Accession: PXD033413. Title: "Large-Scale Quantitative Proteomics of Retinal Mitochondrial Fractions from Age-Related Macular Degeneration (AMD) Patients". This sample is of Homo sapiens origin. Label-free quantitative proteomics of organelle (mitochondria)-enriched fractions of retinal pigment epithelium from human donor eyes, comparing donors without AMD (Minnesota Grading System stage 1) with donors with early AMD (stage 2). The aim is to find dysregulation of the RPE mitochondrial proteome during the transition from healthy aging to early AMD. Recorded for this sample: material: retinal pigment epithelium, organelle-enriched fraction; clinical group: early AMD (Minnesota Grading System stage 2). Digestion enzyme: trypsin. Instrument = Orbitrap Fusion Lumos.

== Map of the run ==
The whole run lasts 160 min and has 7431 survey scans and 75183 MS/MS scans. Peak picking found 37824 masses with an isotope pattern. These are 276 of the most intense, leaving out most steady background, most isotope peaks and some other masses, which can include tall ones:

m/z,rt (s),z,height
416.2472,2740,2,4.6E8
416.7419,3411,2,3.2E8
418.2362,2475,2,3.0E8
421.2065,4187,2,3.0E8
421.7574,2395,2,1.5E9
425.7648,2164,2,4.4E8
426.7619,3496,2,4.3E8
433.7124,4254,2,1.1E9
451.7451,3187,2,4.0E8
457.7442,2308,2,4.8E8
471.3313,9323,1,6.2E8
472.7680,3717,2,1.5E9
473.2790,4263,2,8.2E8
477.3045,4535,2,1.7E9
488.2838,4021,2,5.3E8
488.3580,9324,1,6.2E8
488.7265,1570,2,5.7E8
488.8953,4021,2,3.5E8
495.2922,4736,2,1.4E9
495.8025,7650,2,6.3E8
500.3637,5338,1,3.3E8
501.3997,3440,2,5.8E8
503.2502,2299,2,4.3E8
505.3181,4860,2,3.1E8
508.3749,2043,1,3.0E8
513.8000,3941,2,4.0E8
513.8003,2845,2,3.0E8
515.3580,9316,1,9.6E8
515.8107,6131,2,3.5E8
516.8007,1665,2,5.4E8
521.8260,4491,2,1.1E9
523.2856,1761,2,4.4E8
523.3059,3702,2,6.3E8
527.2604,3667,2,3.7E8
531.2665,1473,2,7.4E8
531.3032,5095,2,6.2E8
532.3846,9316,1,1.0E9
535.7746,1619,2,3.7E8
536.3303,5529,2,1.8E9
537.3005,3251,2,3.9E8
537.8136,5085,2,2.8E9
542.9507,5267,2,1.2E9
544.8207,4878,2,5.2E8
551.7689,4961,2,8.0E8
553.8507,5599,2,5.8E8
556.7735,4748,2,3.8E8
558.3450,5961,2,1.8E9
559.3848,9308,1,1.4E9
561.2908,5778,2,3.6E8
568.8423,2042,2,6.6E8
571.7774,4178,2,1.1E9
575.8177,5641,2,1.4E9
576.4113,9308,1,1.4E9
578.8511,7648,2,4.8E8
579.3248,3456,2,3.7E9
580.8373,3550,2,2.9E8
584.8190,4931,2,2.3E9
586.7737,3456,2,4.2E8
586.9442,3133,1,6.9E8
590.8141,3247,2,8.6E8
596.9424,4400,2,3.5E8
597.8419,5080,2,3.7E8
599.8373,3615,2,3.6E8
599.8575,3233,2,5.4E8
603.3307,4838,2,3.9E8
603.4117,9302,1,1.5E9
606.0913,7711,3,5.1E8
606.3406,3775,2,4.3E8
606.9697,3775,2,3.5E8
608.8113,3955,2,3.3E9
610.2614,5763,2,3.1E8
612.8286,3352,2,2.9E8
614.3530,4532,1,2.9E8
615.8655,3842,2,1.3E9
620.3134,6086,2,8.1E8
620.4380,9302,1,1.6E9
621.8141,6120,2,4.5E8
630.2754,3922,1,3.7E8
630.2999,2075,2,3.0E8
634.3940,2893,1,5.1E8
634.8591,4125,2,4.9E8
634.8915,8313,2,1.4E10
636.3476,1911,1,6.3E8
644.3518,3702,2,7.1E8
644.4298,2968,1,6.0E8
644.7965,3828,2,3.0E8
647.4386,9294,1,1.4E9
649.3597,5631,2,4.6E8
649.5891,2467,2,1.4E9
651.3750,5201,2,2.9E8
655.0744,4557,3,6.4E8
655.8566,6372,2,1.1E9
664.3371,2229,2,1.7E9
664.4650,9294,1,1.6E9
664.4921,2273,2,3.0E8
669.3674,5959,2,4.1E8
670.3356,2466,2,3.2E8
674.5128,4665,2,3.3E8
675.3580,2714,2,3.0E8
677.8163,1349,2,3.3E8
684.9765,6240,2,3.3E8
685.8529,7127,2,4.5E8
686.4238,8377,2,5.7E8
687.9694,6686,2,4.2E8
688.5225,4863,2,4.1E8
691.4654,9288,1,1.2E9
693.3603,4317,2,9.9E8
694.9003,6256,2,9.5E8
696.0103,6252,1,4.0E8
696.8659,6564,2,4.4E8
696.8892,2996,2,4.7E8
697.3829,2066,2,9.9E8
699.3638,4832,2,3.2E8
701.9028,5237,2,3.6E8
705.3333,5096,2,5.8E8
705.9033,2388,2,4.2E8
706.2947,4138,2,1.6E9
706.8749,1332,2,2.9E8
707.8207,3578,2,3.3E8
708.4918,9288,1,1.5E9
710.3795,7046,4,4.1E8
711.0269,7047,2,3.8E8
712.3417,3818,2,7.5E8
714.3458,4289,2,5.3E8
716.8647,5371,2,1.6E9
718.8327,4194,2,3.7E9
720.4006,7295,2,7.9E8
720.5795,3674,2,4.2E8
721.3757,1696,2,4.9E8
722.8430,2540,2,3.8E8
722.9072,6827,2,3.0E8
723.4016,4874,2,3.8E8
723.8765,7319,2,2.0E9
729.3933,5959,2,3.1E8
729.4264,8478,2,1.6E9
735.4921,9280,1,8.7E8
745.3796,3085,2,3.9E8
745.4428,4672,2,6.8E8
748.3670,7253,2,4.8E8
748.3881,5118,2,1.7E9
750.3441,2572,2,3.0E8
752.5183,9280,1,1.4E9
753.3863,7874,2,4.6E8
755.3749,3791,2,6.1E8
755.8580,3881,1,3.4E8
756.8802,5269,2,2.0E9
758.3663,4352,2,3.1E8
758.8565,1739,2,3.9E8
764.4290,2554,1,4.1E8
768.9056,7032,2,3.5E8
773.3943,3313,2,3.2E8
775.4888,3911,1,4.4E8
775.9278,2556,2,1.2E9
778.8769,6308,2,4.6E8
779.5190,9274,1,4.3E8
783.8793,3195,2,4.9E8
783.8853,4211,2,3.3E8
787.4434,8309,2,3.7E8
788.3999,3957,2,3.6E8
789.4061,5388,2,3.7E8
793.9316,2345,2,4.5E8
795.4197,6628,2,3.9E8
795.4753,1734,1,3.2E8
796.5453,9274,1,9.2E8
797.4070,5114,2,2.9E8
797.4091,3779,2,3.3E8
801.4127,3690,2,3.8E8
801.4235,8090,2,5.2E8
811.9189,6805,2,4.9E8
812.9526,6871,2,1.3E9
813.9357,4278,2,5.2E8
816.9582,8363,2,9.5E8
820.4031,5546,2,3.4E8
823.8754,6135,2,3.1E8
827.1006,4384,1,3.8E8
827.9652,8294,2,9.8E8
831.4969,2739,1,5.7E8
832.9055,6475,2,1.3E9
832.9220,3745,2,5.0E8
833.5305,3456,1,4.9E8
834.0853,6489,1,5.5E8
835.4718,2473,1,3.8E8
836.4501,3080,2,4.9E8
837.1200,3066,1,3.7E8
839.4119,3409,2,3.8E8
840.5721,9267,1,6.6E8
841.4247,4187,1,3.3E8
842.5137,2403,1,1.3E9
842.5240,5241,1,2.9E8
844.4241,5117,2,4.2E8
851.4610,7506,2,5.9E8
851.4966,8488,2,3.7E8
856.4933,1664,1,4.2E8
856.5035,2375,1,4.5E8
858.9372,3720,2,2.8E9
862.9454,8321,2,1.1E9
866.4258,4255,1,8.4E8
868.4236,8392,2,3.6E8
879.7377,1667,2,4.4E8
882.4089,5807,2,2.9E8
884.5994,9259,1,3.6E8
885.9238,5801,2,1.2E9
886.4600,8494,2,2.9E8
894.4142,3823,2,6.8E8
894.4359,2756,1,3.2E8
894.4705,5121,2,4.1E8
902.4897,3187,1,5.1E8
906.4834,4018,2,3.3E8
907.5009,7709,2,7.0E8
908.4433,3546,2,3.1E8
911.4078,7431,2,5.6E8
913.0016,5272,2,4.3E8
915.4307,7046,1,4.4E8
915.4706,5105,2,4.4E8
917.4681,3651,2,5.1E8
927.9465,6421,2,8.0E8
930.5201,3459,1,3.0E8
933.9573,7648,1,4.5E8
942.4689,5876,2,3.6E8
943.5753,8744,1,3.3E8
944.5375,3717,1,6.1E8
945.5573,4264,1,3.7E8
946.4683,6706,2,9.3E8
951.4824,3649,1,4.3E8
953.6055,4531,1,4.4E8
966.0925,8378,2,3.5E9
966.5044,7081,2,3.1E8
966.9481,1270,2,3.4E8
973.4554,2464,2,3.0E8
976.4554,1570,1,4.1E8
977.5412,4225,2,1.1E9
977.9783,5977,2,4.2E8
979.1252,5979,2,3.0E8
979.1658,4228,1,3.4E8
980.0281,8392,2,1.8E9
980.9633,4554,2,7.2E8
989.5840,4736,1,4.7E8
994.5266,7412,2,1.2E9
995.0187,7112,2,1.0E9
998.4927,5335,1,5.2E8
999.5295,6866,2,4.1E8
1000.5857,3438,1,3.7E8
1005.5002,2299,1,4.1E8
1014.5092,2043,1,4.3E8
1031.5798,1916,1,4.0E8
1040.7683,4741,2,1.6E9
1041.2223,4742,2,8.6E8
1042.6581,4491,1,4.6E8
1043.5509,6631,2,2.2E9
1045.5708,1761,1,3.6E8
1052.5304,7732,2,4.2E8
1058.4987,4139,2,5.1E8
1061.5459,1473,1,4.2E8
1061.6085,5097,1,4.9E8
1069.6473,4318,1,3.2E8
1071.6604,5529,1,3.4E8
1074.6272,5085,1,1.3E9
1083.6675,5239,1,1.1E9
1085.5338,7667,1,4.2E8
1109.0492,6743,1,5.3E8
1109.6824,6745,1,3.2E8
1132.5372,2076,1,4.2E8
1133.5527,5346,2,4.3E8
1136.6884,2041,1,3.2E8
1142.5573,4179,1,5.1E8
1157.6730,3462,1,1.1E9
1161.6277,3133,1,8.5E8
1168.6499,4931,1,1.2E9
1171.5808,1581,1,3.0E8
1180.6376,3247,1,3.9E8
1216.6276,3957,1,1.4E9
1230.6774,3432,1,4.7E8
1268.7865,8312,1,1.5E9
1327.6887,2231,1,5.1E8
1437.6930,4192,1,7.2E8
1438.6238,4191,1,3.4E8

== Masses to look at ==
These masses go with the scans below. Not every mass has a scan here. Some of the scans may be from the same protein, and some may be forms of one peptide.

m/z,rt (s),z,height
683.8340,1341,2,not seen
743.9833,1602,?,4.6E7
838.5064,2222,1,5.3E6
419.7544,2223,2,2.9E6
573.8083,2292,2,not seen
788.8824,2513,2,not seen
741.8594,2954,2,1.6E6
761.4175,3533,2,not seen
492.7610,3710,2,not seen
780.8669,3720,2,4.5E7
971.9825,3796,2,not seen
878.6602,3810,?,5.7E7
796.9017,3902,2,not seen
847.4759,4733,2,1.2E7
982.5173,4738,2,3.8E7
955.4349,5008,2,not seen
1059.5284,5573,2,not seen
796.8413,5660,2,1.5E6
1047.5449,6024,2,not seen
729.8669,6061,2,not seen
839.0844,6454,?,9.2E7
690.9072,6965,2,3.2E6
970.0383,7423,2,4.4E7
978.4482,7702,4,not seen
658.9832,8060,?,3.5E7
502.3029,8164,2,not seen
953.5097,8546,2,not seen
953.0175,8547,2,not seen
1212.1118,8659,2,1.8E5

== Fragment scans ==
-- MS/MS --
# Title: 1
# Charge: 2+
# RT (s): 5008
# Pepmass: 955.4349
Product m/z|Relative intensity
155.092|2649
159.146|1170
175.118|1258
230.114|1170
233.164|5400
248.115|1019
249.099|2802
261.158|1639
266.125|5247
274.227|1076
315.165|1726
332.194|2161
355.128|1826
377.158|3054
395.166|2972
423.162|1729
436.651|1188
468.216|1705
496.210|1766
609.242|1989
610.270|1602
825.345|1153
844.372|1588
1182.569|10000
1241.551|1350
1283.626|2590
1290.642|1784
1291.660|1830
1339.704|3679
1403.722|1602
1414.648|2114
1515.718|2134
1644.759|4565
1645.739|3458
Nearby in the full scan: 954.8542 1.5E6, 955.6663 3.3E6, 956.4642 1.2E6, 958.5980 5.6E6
What each peak is: 1182.57: y10 | 266.13: b2 | 1644.76: y14 | 377.16: b3-H2O | 395.17: b3 | 249.10: b2-NH3 | 1283.63: y11 | 1515.72: y13 | 1414.65: y12 | 609.24: b5-H2O | 496.21: b4 | 468.22: a4 | 610.27: y4 | 844.37: y6 | 175.12: y1 | 825.35: b7 | 248.12: b2-H2O
Shortlist:
1. HQETMTPAGLSFFQC[+57.0215]R: 0.99

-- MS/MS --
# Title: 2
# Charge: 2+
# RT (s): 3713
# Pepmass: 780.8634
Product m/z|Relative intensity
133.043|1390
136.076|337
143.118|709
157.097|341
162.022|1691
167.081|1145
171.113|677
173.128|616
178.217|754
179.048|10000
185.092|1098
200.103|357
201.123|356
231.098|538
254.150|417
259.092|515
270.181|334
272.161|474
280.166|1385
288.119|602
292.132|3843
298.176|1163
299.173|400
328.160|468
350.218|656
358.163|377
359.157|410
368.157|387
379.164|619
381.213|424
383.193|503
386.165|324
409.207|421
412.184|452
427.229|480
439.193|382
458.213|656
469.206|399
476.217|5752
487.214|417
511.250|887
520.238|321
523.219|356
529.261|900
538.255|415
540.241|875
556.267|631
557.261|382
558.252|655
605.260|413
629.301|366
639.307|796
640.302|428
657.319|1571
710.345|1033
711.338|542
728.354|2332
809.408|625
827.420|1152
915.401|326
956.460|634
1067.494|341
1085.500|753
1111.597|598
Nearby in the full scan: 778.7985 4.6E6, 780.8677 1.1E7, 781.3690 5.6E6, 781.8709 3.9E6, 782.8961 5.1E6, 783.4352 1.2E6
What each peak is: 179.05: y1 | 476.22: y4 | 292.13: y2 | 728.35: b8 | 657.32: b7 | 133.04: imm. C(cam) | 280.17: internal-PSI-H2O | 298.18: internal-PSI | 827.42: b9 | 167.08: internal-PS-H2O | 185.09: internal-PS | 710.35: b8-H2O | 529.26: b6 | 511.25: b6-H2O | 639.31: b7-H2O | 1085.50: b11 | 143.12: a2 | 171.11: b2 | 956.46: b10 | 809.41: b9-H2O | 379.16: y3 | 173.13: internal-VT-CO | 288.12: internal-TEG | 231.10: internal-TE | 259.09: internal-EE | 383.19: b4-H2O | 272.16: b3 | 328.16: internal-GAQA | 254.15: b3-H2O | 605.26: y5 | 359.16: internal-TEGA | 299.17: internal-QAV | 358.16: internal-VEE | 200.10: internal-AQ | 201.12: internal-VT | 1067.49: b11-H2O | 157.10: internal-PS-CO | 386.17: internal-EGAQ
Shortlist:
1. AVTEGAQAVEEPSIC[+57.0215]: 0.99

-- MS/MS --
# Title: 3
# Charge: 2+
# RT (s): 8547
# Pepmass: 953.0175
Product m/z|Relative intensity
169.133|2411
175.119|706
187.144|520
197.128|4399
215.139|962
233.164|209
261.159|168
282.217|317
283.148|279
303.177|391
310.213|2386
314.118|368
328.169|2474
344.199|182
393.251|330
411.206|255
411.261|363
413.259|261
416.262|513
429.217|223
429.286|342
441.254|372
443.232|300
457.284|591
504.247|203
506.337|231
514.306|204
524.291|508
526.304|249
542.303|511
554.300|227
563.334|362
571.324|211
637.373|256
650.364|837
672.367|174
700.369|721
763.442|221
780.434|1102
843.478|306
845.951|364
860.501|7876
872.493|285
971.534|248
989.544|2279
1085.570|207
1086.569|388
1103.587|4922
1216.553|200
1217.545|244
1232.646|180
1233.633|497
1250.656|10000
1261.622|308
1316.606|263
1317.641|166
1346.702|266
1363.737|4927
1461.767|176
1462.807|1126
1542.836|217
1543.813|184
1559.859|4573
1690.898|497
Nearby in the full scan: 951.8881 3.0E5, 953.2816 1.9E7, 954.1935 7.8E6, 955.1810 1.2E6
What each peak is: 1250.66: y10 | 860.50: y7 | 1363.74: y11 | 1103.59: y9 | 1559.86: y13 | 197.13: b2-H2O | 328.17: b3-H2O | 310.21: internal-PVI | 989.54: y8 | 1462.81: y12 | 780.43: y13^2 | 215.14: b2 | 650.36: y5 | 700.37: internal-PVIFNE | 175.12: y1 | 457.28: internal-PVIF | 187.14: a2 | 416.26: y3 | 542.30: b5 | 524.29: b5-H2O | 1690.90: y14 | 1233.63: y10-NH3 | 303.18: y2 | 1086.57: y9-NH3 | 441.25: internal-MPVI | 845.95: y14^2 | 563.33: y4 | 843.48: y7-NH3 | 443.23: b4 | 1346.70: y11-NH3 | 637.37: b6-H2O | 971.53: y8-H2O | 429.22: internal-TMPV | 763.44: y6 | 1542.84: y13-NH3 | 571.32: internal-PVIFN | 233.16: internal-IF-CO | 1085.57: y9-H2O | 514.31: a5 | 504.25: internal-IFNE | 1232.65: y10-H2O | 261.16: internal-IF
Shortlist:
1. ITMPVIFNEPLSFLQR: 0.99

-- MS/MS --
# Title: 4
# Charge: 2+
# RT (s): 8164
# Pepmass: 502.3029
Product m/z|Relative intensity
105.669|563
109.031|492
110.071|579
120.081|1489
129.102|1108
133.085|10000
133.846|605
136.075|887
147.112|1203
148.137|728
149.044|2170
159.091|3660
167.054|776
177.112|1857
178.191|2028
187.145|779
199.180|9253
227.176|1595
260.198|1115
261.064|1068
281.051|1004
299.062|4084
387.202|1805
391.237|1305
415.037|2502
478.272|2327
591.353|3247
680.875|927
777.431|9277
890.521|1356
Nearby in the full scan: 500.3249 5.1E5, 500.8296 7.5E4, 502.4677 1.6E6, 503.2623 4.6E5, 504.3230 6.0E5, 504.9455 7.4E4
What each peak is: 777.43: y6 | 199.18: a2 | 159.09: imm. W | 591.35: y5 | 478.27: y4 | 387.20: internal-WLS | 227.18: b2 | 890.52: y7 | 391.24: y3 | 147.11: y1 | 260.20: y2 | 129.10: y1-H2O
Shortlist:
1. LLWLSMLK: 0.99

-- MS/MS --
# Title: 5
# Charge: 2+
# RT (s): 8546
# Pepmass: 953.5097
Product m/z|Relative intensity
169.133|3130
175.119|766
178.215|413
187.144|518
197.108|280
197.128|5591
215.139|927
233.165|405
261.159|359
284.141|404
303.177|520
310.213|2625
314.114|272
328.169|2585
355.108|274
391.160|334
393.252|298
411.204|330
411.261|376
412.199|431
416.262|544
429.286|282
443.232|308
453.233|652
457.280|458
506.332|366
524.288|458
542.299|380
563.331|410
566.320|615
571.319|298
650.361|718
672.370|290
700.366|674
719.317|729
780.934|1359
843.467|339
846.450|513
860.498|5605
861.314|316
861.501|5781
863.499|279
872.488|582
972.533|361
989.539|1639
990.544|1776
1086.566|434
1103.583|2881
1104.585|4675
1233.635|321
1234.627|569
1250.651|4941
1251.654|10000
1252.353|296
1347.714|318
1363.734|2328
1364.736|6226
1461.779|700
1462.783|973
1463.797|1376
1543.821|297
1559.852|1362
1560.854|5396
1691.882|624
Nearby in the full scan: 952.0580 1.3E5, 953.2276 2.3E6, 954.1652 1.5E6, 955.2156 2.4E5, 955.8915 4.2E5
Against scan 3, the neutral mass is about 0.98 Da heavier. Recurring here: that scan's b5, y1, y2, y3, y4, y5, y7 and y8. Moved by the same mass, divided by the ion's charge: scan 3's y11 to 1364.74, y12 to 1463.80, y13 to 1560.85, y13^2 to 780.93, y14 to 1691.88.
What each peak is: 1364.74: y11 | 861.50: y7+i | 860.50: y7 | 197.13: b2-H2O | 1560.85: y13 | 310.21: internal-PVI | 328.17: b3-H2O | 990.54: y8+i | 989.54: y8 | 1463.80: y12 | 780.93: y13^2 | 215.14: b2 | 175.12: y1 | 650.36: y5 | 1691.88: y14 | 416.26: y3 | 303.18: y2 | 187.14: a2 | 846.45: y14^2 | 457.28: internal-PVIF | 524.29: b5-H2O | 1086.57: y9-H2O | 563.33: y4 | 233.17: internal-IF-CO | 542.30: b5 | 261.16: internal-IF | 843.47: y7-NH3 | 1233.64: y10-H2O | 443.23: b4 | 1543.82: y13-NH3
Shortlist:
1. ITMPVIFN[+0.9840]EPLSFLQR: 0.70

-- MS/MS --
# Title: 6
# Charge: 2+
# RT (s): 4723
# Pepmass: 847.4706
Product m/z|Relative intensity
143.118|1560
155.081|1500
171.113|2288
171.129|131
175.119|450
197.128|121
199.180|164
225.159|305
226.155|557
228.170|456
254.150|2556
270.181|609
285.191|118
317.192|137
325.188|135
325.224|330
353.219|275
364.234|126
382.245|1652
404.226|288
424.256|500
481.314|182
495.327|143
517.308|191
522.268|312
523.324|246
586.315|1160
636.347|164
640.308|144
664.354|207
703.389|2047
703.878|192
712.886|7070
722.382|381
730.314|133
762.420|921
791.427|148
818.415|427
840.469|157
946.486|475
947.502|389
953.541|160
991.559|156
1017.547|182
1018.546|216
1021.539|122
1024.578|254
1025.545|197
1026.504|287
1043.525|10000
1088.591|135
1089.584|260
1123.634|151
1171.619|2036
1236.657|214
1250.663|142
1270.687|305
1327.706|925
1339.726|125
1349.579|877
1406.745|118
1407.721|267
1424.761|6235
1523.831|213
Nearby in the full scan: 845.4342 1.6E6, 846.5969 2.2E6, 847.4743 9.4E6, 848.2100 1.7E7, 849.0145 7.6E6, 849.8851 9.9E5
What each peak is: 1043.53: y9 | 712.89: y13^2 | 1424.76: y13 | 254.15: internal-VPG | 171.11: b2 | 703.39: y6 | 1171.62: y10 | 382.25: internal-PGVK | 143.12: a2 | 155.08: internal-PG | 586.32: y10^2 | 1327.71: y12 | 762.42: y14^2 | 270.18: b3 | 226.16: internal-KP | 424.26: b5 | 228.17: internal-VK | 175.12: y1 | 818.42: y7 | 325.22: internal-VKP | 522.27: y9^2 | 1270.69: y11 | 404.23: y4 | 1026.50: y9-NH3 | 353.22: internal-VVPG | 523.32: b6 | 1523.83: y14 | 664.35: y12^2 | 703.88: y13-H2O^2 | 517.31: y5 | 991.56: b10 | 640.31: internal-PQDWI | 495.33: a6 | 317.19: y3 | 197.13: internal-VP | 1406.75: y13-H2O | 285.19: internal-GVK
Shortlist:
1. AVVPGVKPQDWISAAR: 0.99

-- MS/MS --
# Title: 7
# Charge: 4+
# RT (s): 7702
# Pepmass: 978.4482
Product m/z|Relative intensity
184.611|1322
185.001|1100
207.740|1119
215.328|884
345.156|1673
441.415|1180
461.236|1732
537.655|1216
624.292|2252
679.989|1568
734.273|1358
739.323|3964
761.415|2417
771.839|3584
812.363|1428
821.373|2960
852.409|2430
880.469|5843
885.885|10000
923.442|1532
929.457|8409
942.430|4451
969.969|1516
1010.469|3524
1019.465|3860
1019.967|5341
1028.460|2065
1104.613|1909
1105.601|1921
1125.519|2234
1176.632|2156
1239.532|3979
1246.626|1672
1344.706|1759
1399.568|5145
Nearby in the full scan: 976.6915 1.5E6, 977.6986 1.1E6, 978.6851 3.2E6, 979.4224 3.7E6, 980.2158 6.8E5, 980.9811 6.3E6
What each peak is: 1019.97: b19-NH3^2+i | 1399.57: y12 | 1239.53: y11 | 739.32: y6 | 1019.47: b19-NH3^2 | 1010.47: y9 | 852.41: y7 | 624.29: y5 | 1125.52: y10 | 461.24: y4 | 345.16: internal-IC[+57.0215]A | 923.44: y8 | 812.36: b15-NH3^2
Shortlist:
1. [-17.0265]-QGDQPVRC[+57.0215]GQFDGLVELATIC[+57.0215]ALC[+57.0215]NDSALDYNEAK: 0.90

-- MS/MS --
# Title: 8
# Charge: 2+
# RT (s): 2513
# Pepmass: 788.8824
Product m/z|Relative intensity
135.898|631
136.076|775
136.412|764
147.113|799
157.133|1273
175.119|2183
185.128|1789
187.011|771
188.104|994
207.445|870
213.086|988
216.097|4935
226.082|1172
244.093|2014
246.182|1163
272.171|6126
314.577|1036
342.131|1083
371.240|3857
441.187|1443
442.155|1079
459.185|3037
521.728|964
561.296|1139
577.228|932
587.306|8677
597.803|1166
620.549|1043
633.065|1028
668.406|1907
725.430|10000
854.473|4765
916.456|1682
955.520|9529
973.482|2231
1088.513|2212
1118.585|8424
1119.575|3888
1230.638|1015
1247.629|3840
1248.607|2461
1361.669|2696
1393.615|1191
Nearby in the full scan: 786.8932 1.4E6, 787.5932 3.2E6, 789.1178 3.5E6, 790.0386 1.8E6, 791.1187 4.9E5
What each peak is: 725.43: y7 | 955.52: y9 | 1118.59: y10 | 272.17: y2 | 216.10: b2 | 854.47: y8 | 371.24: y3 | 1247.63: y11 | 459.19: b4 | 1361.67: y12 | 175.12: y1 | 244.09: internal-NE | 668.41: y6 | 226.08: internal-NE-H2O | 442.16: b4-NH3 | 188.10: a2 | 136.08: imm. Y
Shortlist:
1. NTNEYTEGPTVVPR: 0.90
Probably mixed in: LASGC[+57.0215]DGSEIPDEVK, charge 2, m/z 788.86; its peaks: 147.11: y1 | 185.13: b2 | 246.18: y2 | 587.31: y5 | 916.46: y8 | 973.48: y9 | 1088.51: y10

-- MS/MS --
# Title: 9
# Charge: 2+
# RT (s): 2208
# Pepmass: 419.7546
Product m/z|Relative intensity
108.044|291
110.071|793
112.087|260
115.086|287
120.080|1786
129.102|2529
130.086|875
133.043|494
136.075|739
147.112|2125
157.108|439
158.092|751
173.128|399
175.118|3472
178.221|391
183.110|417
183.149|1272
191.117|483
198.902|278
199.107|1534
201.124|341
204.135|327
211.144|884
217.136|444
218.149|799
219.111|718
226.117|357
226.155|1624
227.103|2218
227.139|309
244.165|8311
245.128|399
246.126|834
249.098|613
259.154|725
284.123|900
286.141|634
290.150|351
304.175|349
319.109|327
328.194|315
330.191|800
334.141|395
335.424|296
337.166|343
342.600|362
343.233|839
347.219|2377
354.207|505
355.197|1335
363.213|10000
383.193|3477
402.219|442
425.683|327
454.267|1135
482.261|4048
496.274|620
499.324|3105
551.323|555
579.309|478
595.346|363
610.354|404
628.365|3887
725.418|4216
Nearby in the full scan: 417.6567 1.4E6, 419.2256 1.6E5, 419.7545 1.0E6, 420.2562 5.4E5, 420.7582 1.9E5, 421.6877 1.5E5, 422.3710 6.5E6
What each peak is: 363.21: y7^2 | 244.17: y2 | 725.42: y7 | 482.26: internal-PEGVV | 628.37: y6 | 383.19: internal-PEGV | 499.32: y5 | 129.10: y1-H2O | 227.10: internal-PE | 147.11: y1 | 226.16: y2-H2O | 199.11: internal-PE-CO | 183.15: a2 | 284.12: internal-PEG | 211.14: b2 | 130.09: y1-NH3 | 343.23: y3 | 286.14: internal-EGV | 496.27: b5 | 354.21: y7-H2O^2 | 579.31: internal-PEGVVP | 610.35: y6-H2O | 595.35: b6 | 227.14: y2-NH3
Shortlist:
1. LPEGVVPK: 0.99

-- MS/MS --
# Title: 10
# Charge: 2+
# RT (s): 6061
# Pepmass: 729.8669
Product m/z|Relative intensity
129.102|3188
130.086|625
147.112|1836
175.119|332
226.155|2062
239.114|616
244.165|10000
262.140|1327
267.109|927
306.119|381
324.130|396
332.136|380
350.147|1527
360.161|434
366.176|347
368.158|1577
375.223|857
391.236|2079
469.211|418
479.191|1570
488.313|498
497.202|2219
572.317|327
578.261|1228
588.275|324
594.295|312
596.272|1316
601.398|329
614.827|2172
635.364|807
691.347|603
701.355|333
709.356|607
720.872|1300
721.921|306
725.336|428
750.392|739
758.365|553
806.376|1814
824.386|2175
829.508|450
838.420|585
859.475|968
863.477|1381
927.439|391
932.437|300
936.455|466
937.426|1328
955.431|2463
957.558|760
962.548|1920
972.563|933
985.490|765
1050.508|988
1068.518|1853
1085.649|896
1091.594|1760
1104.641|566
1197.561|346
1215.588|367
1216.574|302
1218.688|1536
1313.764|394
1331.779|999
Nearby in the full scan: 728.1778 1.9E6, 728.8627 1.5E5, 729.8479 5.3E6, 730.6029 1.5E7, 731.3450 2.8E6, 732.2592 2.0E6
What each peak is: 244.17: y2 | 129.10: y1-H2O | 955.43: b8 | 497.20: b4 | 824.39: b7 | 614.83: y10^2 | 391.24: y3 | 226.16: y2-H2O | 962.55: y8 | 1068.52: b9 | 147.11: y1 | 806.38: b7-H2O | 1091.59: y9 | 368.16: b3 | 479.19: b4-H2O | 350.15: b3-H2O | 863.48: y7 | 937.43: b8-H2O | 596.27: b5 | 720.87: parent-H2O^2 | 578.26: b5-H2O | 1050.51: b9-H2O | 267.11: internal-HE | 635.36: y5 | 750.39: y6 | 130.09: y1-NH3 | 239.11: internal-TH | 709.36: b6 | 691.35: b6-H2O | 360.16: internal-LDM | 469.21: b8-H2O^2 | 1215.59: b10 | 1197.56: b10-H2O
Shortlist:
1. ETHEVLDMLFPK: 0.99

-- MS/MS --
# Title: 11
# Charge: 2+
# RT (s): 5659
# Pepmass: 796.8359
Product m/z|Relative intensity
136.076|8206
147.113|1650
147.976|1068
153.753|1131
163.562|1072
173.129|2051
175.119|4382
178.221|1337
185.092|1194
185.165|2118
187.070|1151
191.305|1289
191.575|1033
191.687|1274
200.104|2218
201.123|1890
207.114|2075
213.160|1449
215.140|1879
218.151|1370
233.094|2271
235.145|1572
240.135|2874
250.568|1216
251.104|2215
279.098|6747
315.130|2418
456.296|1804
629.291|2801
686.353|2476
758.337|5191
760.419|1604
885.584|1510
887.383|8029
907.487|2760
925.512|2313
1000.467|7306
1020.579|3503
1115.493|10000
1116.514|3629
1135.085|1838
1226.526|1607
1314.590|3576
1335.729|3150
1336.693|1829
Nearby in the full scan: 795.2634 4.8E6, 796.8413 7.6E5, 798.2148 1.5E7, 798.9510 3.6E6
What each peak is: 1115.49: y8 | 136.08: imm. Y | 887.38: y6 | 1000.47: y7 | 279.10: b2 | 758.34: y5 | 175.12: y1 | 1314.59: y10 | 629.29: y4 | 315.13: internal-DAQ | 200.10: internal-AQ | 251.10: a2 | 1226.53: y9-NH3
Shortlist:
1. YDAQDLEEFC[+57.0215]FR: 0.99

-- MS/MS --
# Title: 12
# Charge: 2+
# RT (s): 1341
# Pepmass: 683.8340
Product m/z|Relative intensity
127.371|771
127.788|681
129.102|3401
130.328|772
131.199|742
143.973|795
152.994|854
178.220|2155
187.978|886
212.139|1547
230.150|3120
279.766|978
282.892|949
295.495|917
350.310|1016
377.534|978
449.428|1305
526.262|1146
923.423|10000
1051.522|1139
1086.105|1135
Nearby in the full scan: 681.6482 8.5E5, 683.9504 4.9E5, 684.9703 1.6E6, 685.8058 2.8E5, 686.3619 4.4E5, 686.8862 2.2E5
What each peak is: 923.42: y9 | 526.26: y10^2 | 1051.52: y10
Shortlist:
1. VDTKPSATSSSMR: 0.60

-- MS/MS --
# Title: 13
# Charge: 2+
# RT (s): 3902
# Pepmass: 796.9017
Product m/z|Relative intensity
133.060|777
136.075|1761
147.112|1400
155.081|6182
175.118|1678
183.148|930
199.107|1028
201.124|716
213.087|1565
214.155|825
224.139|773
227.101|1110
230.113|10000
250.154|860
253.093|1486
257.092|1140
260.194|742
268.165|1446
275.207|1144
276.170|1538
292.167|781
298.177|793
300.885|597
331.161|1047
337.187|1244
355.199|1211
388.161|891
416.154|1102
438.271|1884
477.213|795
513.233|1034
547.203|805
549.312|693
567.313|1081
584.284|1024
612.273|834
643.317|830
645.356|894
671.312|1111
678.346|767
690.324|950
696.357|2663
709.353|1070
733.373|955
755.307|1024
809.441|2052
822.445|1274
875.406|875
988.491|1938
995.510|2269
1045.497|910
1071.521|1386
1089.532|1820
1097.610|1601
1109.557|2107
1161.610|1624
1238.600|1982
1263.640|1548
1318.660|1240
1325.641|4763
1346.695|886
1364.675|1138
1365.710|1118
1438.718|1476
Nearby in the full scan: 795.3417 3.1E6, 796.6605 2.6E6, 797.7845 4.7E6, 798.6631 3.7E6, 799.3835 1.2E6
What each peak is: 155.08: b2 | 1325.64: y10 | 696.36: y5 | 995.51: y7 | 1109.56: y8 | 809.44: y6 | 1238.60: y9 | 438.27: y3 | 136.08: imm. Y | 1438.72: y11 | 268.17: b3 | 147.11: y1 | 337.19: b4-H2O | 355.20: b4 | 275.21: y2 | 567.31: y4 | 250.15: b3-H2O | 298.18: internal-PLS | 678.35: y5-H2O
Shortlist:
1. GPLSENWIEEYKK: 0.99

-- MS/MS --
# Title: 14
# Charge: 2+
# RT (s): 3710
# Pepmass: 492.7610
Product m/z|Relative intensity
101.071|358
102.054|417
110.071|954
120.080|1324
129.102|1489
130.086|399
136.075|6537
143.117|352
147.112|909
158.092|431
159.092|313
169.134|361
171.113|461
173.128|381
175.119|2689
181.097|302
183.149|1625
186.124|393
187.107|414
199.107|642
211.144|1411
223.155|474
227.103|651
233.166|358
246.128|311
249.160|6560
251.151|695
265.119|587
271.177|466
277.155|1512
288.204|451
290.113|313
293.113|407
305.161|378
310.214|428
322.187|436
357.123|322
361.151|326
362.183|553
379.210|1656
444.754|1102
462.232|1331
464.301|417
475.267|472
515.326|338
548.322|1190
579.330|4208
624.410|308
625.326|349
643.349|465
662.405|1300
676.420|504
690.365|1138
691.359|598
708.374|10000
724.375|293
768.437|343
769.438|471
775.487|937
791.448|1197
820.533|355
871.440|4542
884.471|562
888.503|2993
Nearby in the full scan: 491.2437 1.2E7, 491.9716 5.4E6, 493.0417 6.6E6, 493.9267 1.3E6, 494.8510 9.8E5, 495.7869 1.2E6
What each peak is: 708.37: y6 | 249.16: a2 | 136.08: imm. Y | 871.44: y7 | 579.33: y5 | 175.12: y1 | 379.21: y3 | 277.16: b2 | 120.08: imm. F | 690.37: y6-H2O | 265.12: internal-YE-CO | 362.18: y3-NH3 | 475.27: y4-NH3 | 171.11: internal-LG | 322.19: y2 | 158.09: y1-NH3 | 102.05: imm. E | 293.11: internal-YE | 305.16: y2-NH3 | 143.12: internal-LG-CO
Shortlist:
1. LYESLGFR: 0.99

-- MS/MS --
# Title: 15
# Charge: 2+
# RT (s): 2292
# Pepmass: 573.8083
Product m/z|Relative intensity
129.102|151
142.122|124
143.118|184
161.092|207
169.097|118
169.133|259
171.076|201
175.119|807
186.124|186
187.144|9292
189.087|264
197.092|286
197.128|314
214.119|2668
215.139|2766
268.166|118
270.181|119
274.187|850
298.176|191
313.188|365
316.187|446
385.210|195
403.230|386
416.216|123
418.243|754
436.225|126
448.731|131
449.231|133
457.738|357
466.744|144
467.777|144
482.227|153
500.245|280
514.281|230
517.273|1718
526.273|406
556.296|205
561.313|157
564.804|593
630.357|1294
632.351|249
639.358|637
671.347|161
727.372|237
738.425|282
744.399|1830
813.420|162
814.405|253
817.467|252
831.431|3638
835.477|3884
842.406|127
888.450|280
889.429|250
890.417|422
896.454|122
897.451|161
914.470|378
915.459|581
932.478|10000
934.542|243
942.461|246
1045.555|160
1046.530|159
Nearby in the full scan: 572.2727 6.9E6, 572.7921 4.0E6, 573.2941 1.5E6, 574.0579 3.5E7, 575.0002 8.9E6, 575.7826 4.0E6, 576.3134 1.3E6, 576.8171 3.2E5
What each peak is: 932.48: y8 | 187.14: a2 | 831.43: y7 | 215.14: b2 | 517.27: y4 | 274.19: y2 | 175.12: y1 | 564.80: parent-H2O^2 | 915.46: y8-NH3 | 316.19: b3 | 403.23: y3 | 914.47: y8-H2O | 457.74: y8-H2O^2 | 197.13: b2-H2O | 189.09: internal-TS | 814.41: y7-NH3 | 514.28: y9-H2O^2 | 161.09: internal-TS-CO | 171.08: internal-TS-H2O | 385.21: b4-H2O | 298.18: b3-H2O | 813.42: y7-H2O | 1045.56: y9 | 466.74: y8^2 | 416.22: y7^2
Shortlist:
1. TLTSNLNEVR: 0.99
Probably mixed in: VNVPVIGGHAGK, charge 2, m/z 574.33; its peaks: 214.12: b2 | 313.19: b3 | 526.27: y6 | 639.36: y7 | 738.43: y8 | 835.48: y9 | 934.54: y10

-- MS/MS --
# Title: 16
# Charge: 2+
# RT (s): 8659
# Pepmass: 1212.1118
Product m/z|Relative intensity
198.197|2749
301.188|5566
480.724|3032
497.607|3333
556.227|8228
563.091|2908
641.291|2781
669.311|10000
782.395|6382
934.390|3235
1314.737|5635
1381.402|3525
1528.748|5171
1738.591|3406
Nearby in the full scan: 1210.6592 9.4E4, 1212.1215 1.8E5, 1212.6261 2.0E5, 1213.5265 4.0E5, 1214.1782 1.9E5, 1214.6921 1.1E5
What each peak is: 669.31: b6 | 556.23: b5 | 782.40: b7 | 301.19: y3 | 1528.75: y14
Shortlist:
1. [-17.0265]-QLESDLLIEESVLNQAIEDPGK: 0.60

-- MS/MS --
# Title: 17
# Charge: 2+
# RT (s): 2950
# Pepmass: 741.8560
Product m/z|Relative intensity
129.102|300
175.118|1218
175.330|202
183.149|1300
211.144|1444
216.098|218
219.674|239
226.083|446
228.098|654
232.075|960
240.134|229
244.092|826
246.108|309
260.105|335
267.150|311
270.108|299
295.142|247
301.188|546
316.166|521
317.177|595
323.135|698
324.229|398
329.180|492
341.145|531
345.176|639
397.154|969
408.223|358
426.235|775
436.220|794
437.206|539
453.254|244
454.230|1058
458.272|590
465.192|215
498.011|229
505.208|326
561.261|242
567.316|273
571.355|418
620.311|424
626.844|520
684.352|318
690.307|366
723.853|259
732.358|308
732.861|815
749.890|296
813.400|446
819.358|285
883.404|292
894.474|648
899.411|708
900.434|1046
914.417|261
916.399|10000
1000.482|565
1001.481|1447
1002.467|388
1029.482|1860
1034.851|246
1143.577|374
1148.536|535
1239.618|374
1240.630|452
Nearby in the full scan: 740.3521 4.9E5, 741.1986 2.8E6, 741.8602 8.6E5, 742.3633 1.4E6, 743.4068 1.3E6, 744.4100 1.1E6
What each peak is: 916.40: y7 | 1029.48: y8 | 211.14: internal-PL | 183.15: internal-PL-CO | 175.12: y1 | 454.23: b4 | 244.09: b2 | 436.22: b4-H2O | 426.24: a4 | 323.14: b3-H2O | 437.21: b4-NH3 | 341.15: b3 | 1240.63: y10+i | 226.08: b2-H2O | 620.31: y10^2 | 324.23: internal-PLL | 1239.62: y10 | 690.31: y5 | 567.32: b5 | 561.26: y4 | 216.10: a2
Shortlist:
1. ENPLLPEEEEQR: 0.99

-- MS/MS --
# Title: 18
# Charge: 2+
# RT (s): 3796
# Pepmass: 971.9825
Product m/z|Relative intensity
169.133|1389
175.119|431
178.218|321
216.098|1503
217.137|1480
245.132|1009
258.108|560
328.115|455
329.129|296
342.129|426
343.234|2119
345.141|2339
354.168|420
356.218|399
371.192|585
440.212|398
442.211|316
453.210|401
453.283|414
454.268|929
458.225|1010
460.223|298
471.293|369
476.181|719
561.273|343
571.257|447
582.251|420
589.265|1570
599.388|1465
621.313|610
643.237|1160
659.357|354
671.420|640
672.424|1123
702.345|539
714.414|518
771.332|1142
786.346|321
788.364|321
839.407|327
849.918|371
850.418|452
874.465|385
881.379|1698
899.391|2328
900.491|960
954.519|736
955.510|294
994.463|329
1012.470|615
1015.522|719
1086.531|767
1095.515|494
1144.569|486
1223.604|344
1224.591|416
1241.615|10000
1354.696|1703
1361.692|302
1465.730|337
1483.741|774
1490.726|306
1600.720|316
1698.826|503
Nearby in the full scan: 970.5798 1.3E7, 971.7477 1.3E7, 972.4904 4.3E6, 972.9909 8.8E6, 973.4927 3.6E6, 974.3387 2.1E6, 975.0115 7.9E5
What each peak is: 1241.62: y10 | 345.14: internal-SQE | 343.23: y3 | 1354.70: y11 | 589.27: b5 | 216.10: internal-SQ | 217.14: a2 | 599.39: y5 | 643.24: internal-PEDWD | 771.33: internal-PEDWDK | 458.23: internal-SQEL | 245.13: b2 | 900.49: y7 | 454.27: y4-NH3 | 1483.74: y12 | 476.18: internal-MSQE | 1015.52: y8 | 621.31: y10^2 | 371.19: internal-QEL | 258.11: internal-QE | 702.35: b6 | 714.41: y6 | 1698.83: y14 | 1144.57: y9 | 850.42: y14^2+i | 571.26: b5-H2O | 342.13: internal-PED | 1224.59: y10-NH3 | 453.28: y4-H2O | 849.92: y14^2 | 471.29: y4 | 1223.60: y10-H2O | 561.27: a5 | 1465.73: y12-H2O | 1600.72: b13 | 442.21: b4-H2O | 460.22: b4
Shortlist:
1. LMSQELPEDWDKQPVK: 0.99

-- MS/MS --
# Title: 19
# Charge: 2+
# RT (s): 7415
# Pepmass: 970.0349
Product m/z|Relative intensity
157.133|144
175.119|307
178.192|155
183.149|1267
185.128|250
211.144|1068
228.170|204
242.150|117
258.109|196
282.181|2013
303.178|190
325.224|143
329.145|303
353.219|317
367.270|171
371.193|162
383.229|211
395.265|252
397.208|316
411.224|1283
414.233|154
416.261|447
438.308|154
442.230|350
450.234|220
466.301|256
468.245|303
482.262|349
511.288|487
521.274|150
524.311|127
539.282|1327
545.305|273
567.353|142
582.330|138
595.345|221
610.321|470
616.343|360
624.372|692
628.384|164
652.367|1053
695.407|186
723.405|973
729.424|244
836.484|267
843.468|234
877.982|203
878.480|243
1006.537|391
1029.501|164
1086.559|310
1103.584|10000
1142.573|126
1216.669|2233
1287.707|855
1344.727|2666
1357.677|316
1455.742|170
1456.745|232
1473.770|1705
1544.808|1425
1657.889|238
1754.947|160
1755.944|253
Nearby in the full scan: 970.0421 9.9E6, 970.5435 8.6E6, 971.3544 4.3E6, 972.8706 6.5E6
What each peak is: 1103.58: y9 | 1344.73: y12 | 1216.67: y10 | 282.18: b3 | 1473.77: y13 | 1544.81: y14 | 539.28: internal-PLAEGA | 411.22: internal-PLAE | 183.15: internal-PL-CO | 211.14: internal-PL | 652.37: b7 | 723.41: b8 | 1287.71: y11 | 624.37: a7 | 416.26: y3 | 1006.54: y8 | 616.34: y5 | 442.23: internal-AELQ | 353.22: internal-APLA | 1086.56: y9-NH3 | 175.12: y1 | 468.25: internal-PLAEG | 329.15: internal-AEGA | 545.31: y4 | 836.48: b9 | 466.30: b5 | 1755.94: y16+i | 395.27: b4 | 185.13: b2 | 729.42: y6 | 878.48: y16^2+i | 1657.89: y15 | 843.47: y7 | 1456.75: y13-NH3 | 595.35: b6 | 877.98: y16^2 | 258.11: internal-AEG | 303.18: y2 | 695.41: a8 | 367.27: a4 | 371.19: internal-ELQ | 1754.95: y16 | 438.31: a5 | 157.13: a2 | 567.35: a6 | 242.15: internal-LQ
Shortlist:
1. IAPLAEGALPYNLAELQR: 0.99

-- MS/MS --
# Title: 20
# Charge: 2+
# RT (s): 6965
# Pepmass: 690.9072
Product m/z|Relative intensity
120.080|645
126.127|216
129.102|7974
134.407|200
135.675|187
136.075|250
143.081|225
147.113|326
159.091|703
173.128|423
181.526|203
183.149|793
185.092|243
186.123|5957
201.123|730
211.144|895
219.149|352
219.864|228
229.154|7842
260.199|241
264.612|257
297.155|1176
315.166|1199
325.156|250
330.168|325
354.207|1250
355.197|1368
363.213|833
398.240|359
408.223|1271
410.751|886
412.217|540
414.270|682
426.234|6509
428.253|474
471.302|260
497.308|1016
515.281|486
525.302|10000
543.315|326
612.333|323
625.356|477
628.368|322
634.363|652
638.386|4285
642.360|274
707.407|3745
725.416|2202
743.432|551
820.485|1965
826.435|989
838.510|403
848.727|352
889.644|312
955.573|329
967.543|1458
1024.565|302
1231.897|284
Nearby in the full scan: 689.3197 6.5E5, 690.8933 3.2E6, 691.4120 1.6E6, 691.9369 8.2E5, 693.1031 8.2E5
What each peak is: no ion series assigned
Shortlist: not identified

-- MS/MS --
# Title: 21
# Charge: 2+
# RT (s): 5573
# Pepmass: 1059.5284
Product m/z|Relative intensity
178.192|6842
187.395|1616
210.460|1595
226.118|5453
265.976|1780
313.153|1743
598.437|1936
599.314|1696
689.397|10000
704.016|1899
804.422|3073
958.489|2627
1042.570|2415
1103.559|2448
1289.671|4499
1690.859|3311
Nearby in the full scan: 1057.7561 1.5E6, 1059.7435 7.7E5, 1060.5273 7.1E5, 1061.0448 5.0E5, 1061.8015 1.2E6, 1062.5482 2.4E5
What each peak is: 689.40: y6 | 226.12: internal-PQ | 1289.67: y12 | 1690.86: y17 | 804.42: y7 | 958.49: y19^2
Shortlist:
1. AMPQSGTGVSVEAVDPVFQAK: 0.90

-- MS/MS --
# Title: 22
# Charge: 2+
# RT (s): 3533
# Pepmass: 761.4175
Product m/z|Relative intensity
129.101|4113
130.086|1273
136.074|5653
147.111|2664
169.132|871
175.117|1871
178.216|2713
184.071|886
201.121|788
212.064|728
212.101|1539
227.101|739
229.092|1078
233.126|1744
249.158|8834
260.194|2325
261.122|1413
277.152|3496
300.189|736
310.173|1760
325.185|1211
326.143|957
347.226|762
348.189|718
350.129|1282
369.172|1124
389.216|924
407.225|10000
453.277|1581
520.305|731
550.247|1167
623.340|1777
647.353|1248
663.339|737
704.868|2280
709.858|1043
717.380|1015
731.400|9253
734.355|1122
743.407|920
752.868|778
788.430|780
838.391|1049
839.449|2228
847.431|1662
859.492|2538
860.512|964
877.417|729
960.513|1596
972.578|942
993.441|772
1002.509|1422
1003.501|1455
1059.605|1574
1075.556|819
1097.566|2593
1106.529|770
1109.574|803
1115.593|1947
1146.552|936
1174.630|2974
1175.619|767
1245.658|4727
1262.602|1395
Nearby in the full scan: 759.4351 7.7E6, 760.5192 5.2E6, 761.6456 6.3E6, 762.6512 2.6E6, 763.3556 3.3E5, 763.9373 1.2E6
What each peak is: 407.23: y3 | 731.40: y6 | 249.16: a2 | 136.07: imm. Y | 1245.66: y11 | 129.10: y1-H2O | 277.15: b2 | 1174.63: y10 | 147.11: y1 | 859.49: y7 | 704.87: y12^2 | 1115.59: b10 | 623.34: y11^2 | 310.17: y2 | 233.13: internal-PY-CO | 453.28: internal-LKPN | 1059.61: y9 | 212.10: internal-PN | 1002.51: b9 | 261.12: internal-PY | 350.13: internal-YAD | 130.09: y1-NH3 | 325.19: internal-PNI | 550.25: b5 | 972.58: y8 | 389.22: y3-H2O | 201.12: internal-SL | 663.34: b6 | 520.31: y4 | 348.19: b3
Shortlist:
1. IYADSLKPNIPYK: 0.99
Probably mixed in: NNPVHLITEEDLK, charge 2, m/z 761.40; its peaks: 229.09: b2 | 260.19: y2 | 326.14: b3 | 788.43: b7 | 847.43: y7 | 960.51: y8 | 1097.57: y9

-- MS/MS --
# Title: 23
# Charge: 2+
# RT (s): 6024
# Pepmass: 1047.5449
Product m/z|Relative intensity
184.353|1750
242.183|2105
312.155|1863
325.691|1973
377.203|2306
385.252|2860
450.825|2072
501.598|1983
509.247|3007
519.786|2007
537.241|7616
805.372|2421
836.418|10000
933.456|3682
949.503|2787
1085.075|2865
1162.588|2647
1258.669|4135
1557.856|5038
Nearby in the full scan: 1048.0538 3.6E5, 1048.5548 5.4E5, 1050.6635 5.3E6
What each peak is: 836.42: y8 | 537.24: b6 | 1557.86: y15 | 1258.67: b13 | 933.46: b10 | 509.25: a6 | 949.50: y9 | 377.20: y3
Shortlist:
1. HGDVGAPIADVILPGAAYTEK: 0.90

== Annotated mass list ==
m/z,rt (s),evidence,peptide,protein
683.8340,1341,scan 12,VDTKPSATSSSMR (uncertain),"SLC45A4, if the peptide is right"
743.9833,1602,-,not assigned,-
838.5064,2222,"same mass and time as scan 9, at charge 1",LPEGVVPK,MRPS18A
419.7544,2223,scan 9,LPEGVVPK,MRPS18A
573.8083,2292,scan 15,TLTSNLNEVR,COLEC12
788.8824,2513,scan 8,NTNEYTEGPTVVPR,-
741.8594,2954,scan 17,ENPLLPEEEEQR,EIF4G2
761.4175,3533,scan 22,IYADSLKPNIPYK,AFDN
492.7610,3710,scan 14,LYESLGFR,NAT8L
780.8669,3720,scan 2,AVTEGAQAVEEPSIC[+57.0215],NDUFS1
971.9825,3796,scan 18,LMSQELPEDWDKQPVK,P4HB
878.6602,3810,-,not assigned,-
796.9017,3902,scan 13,GPLSENWIEEYKK,PITPNM2
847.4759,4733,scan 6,AVVPGVKPQDWISAAR,EMC7
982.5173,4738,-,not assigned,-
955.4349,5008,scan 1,HQETMTPAGLSFFQC[+57.0215]R,MRPL38
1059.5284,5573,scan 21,AMPQSGTGVSVEAVDPVFQAK,PSMD14
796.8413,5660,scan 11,YDAQDLEEFC[+57.0215]FR,RCBTB2
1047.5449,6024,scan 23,HGDVGAPIADVILPGAAYTEK,NDUFS1
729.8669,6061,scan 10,ETHEVLDMLFPK,RUSF1
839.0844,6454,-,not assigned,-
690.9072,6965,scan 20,not assigned,-
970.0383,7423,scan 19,IAPLAEGALPYNLAELQR,SLC25A12
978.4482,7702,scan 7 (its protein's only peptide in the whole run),[-17.0265]-QGDQPVRC[+57.0215]GQFDGLVELATIC[+57.0215]ALC[+57.0215]NDSALDYNEAK,ATP2A3 (rests on one peptide)
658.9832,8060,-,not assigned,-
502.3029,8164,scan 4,LLWLSMLK,SLC45A4
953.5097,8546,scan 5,ITMPVIFN[+0.9840]EPLSFLQR (uncertain),"OSBPL1A, if the peptide is right"
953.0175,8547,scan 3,ITMPVIFNEPLSFLQR,OSBPL1A
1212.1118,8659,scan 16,[-17.0265]-QLESDLLIEESVLNQAIEDPGK (uncertain),"GRAMD1C, if the peptide is right"

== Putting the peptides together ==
- Scans 2 and 23: 2 peptides of NADH-ubiquinone oxidoreductase 75 kDa subunit, mitochondrial (NDUFS1, P28331). These scans cover residues 572-592 and 713-727 of its 727 residues.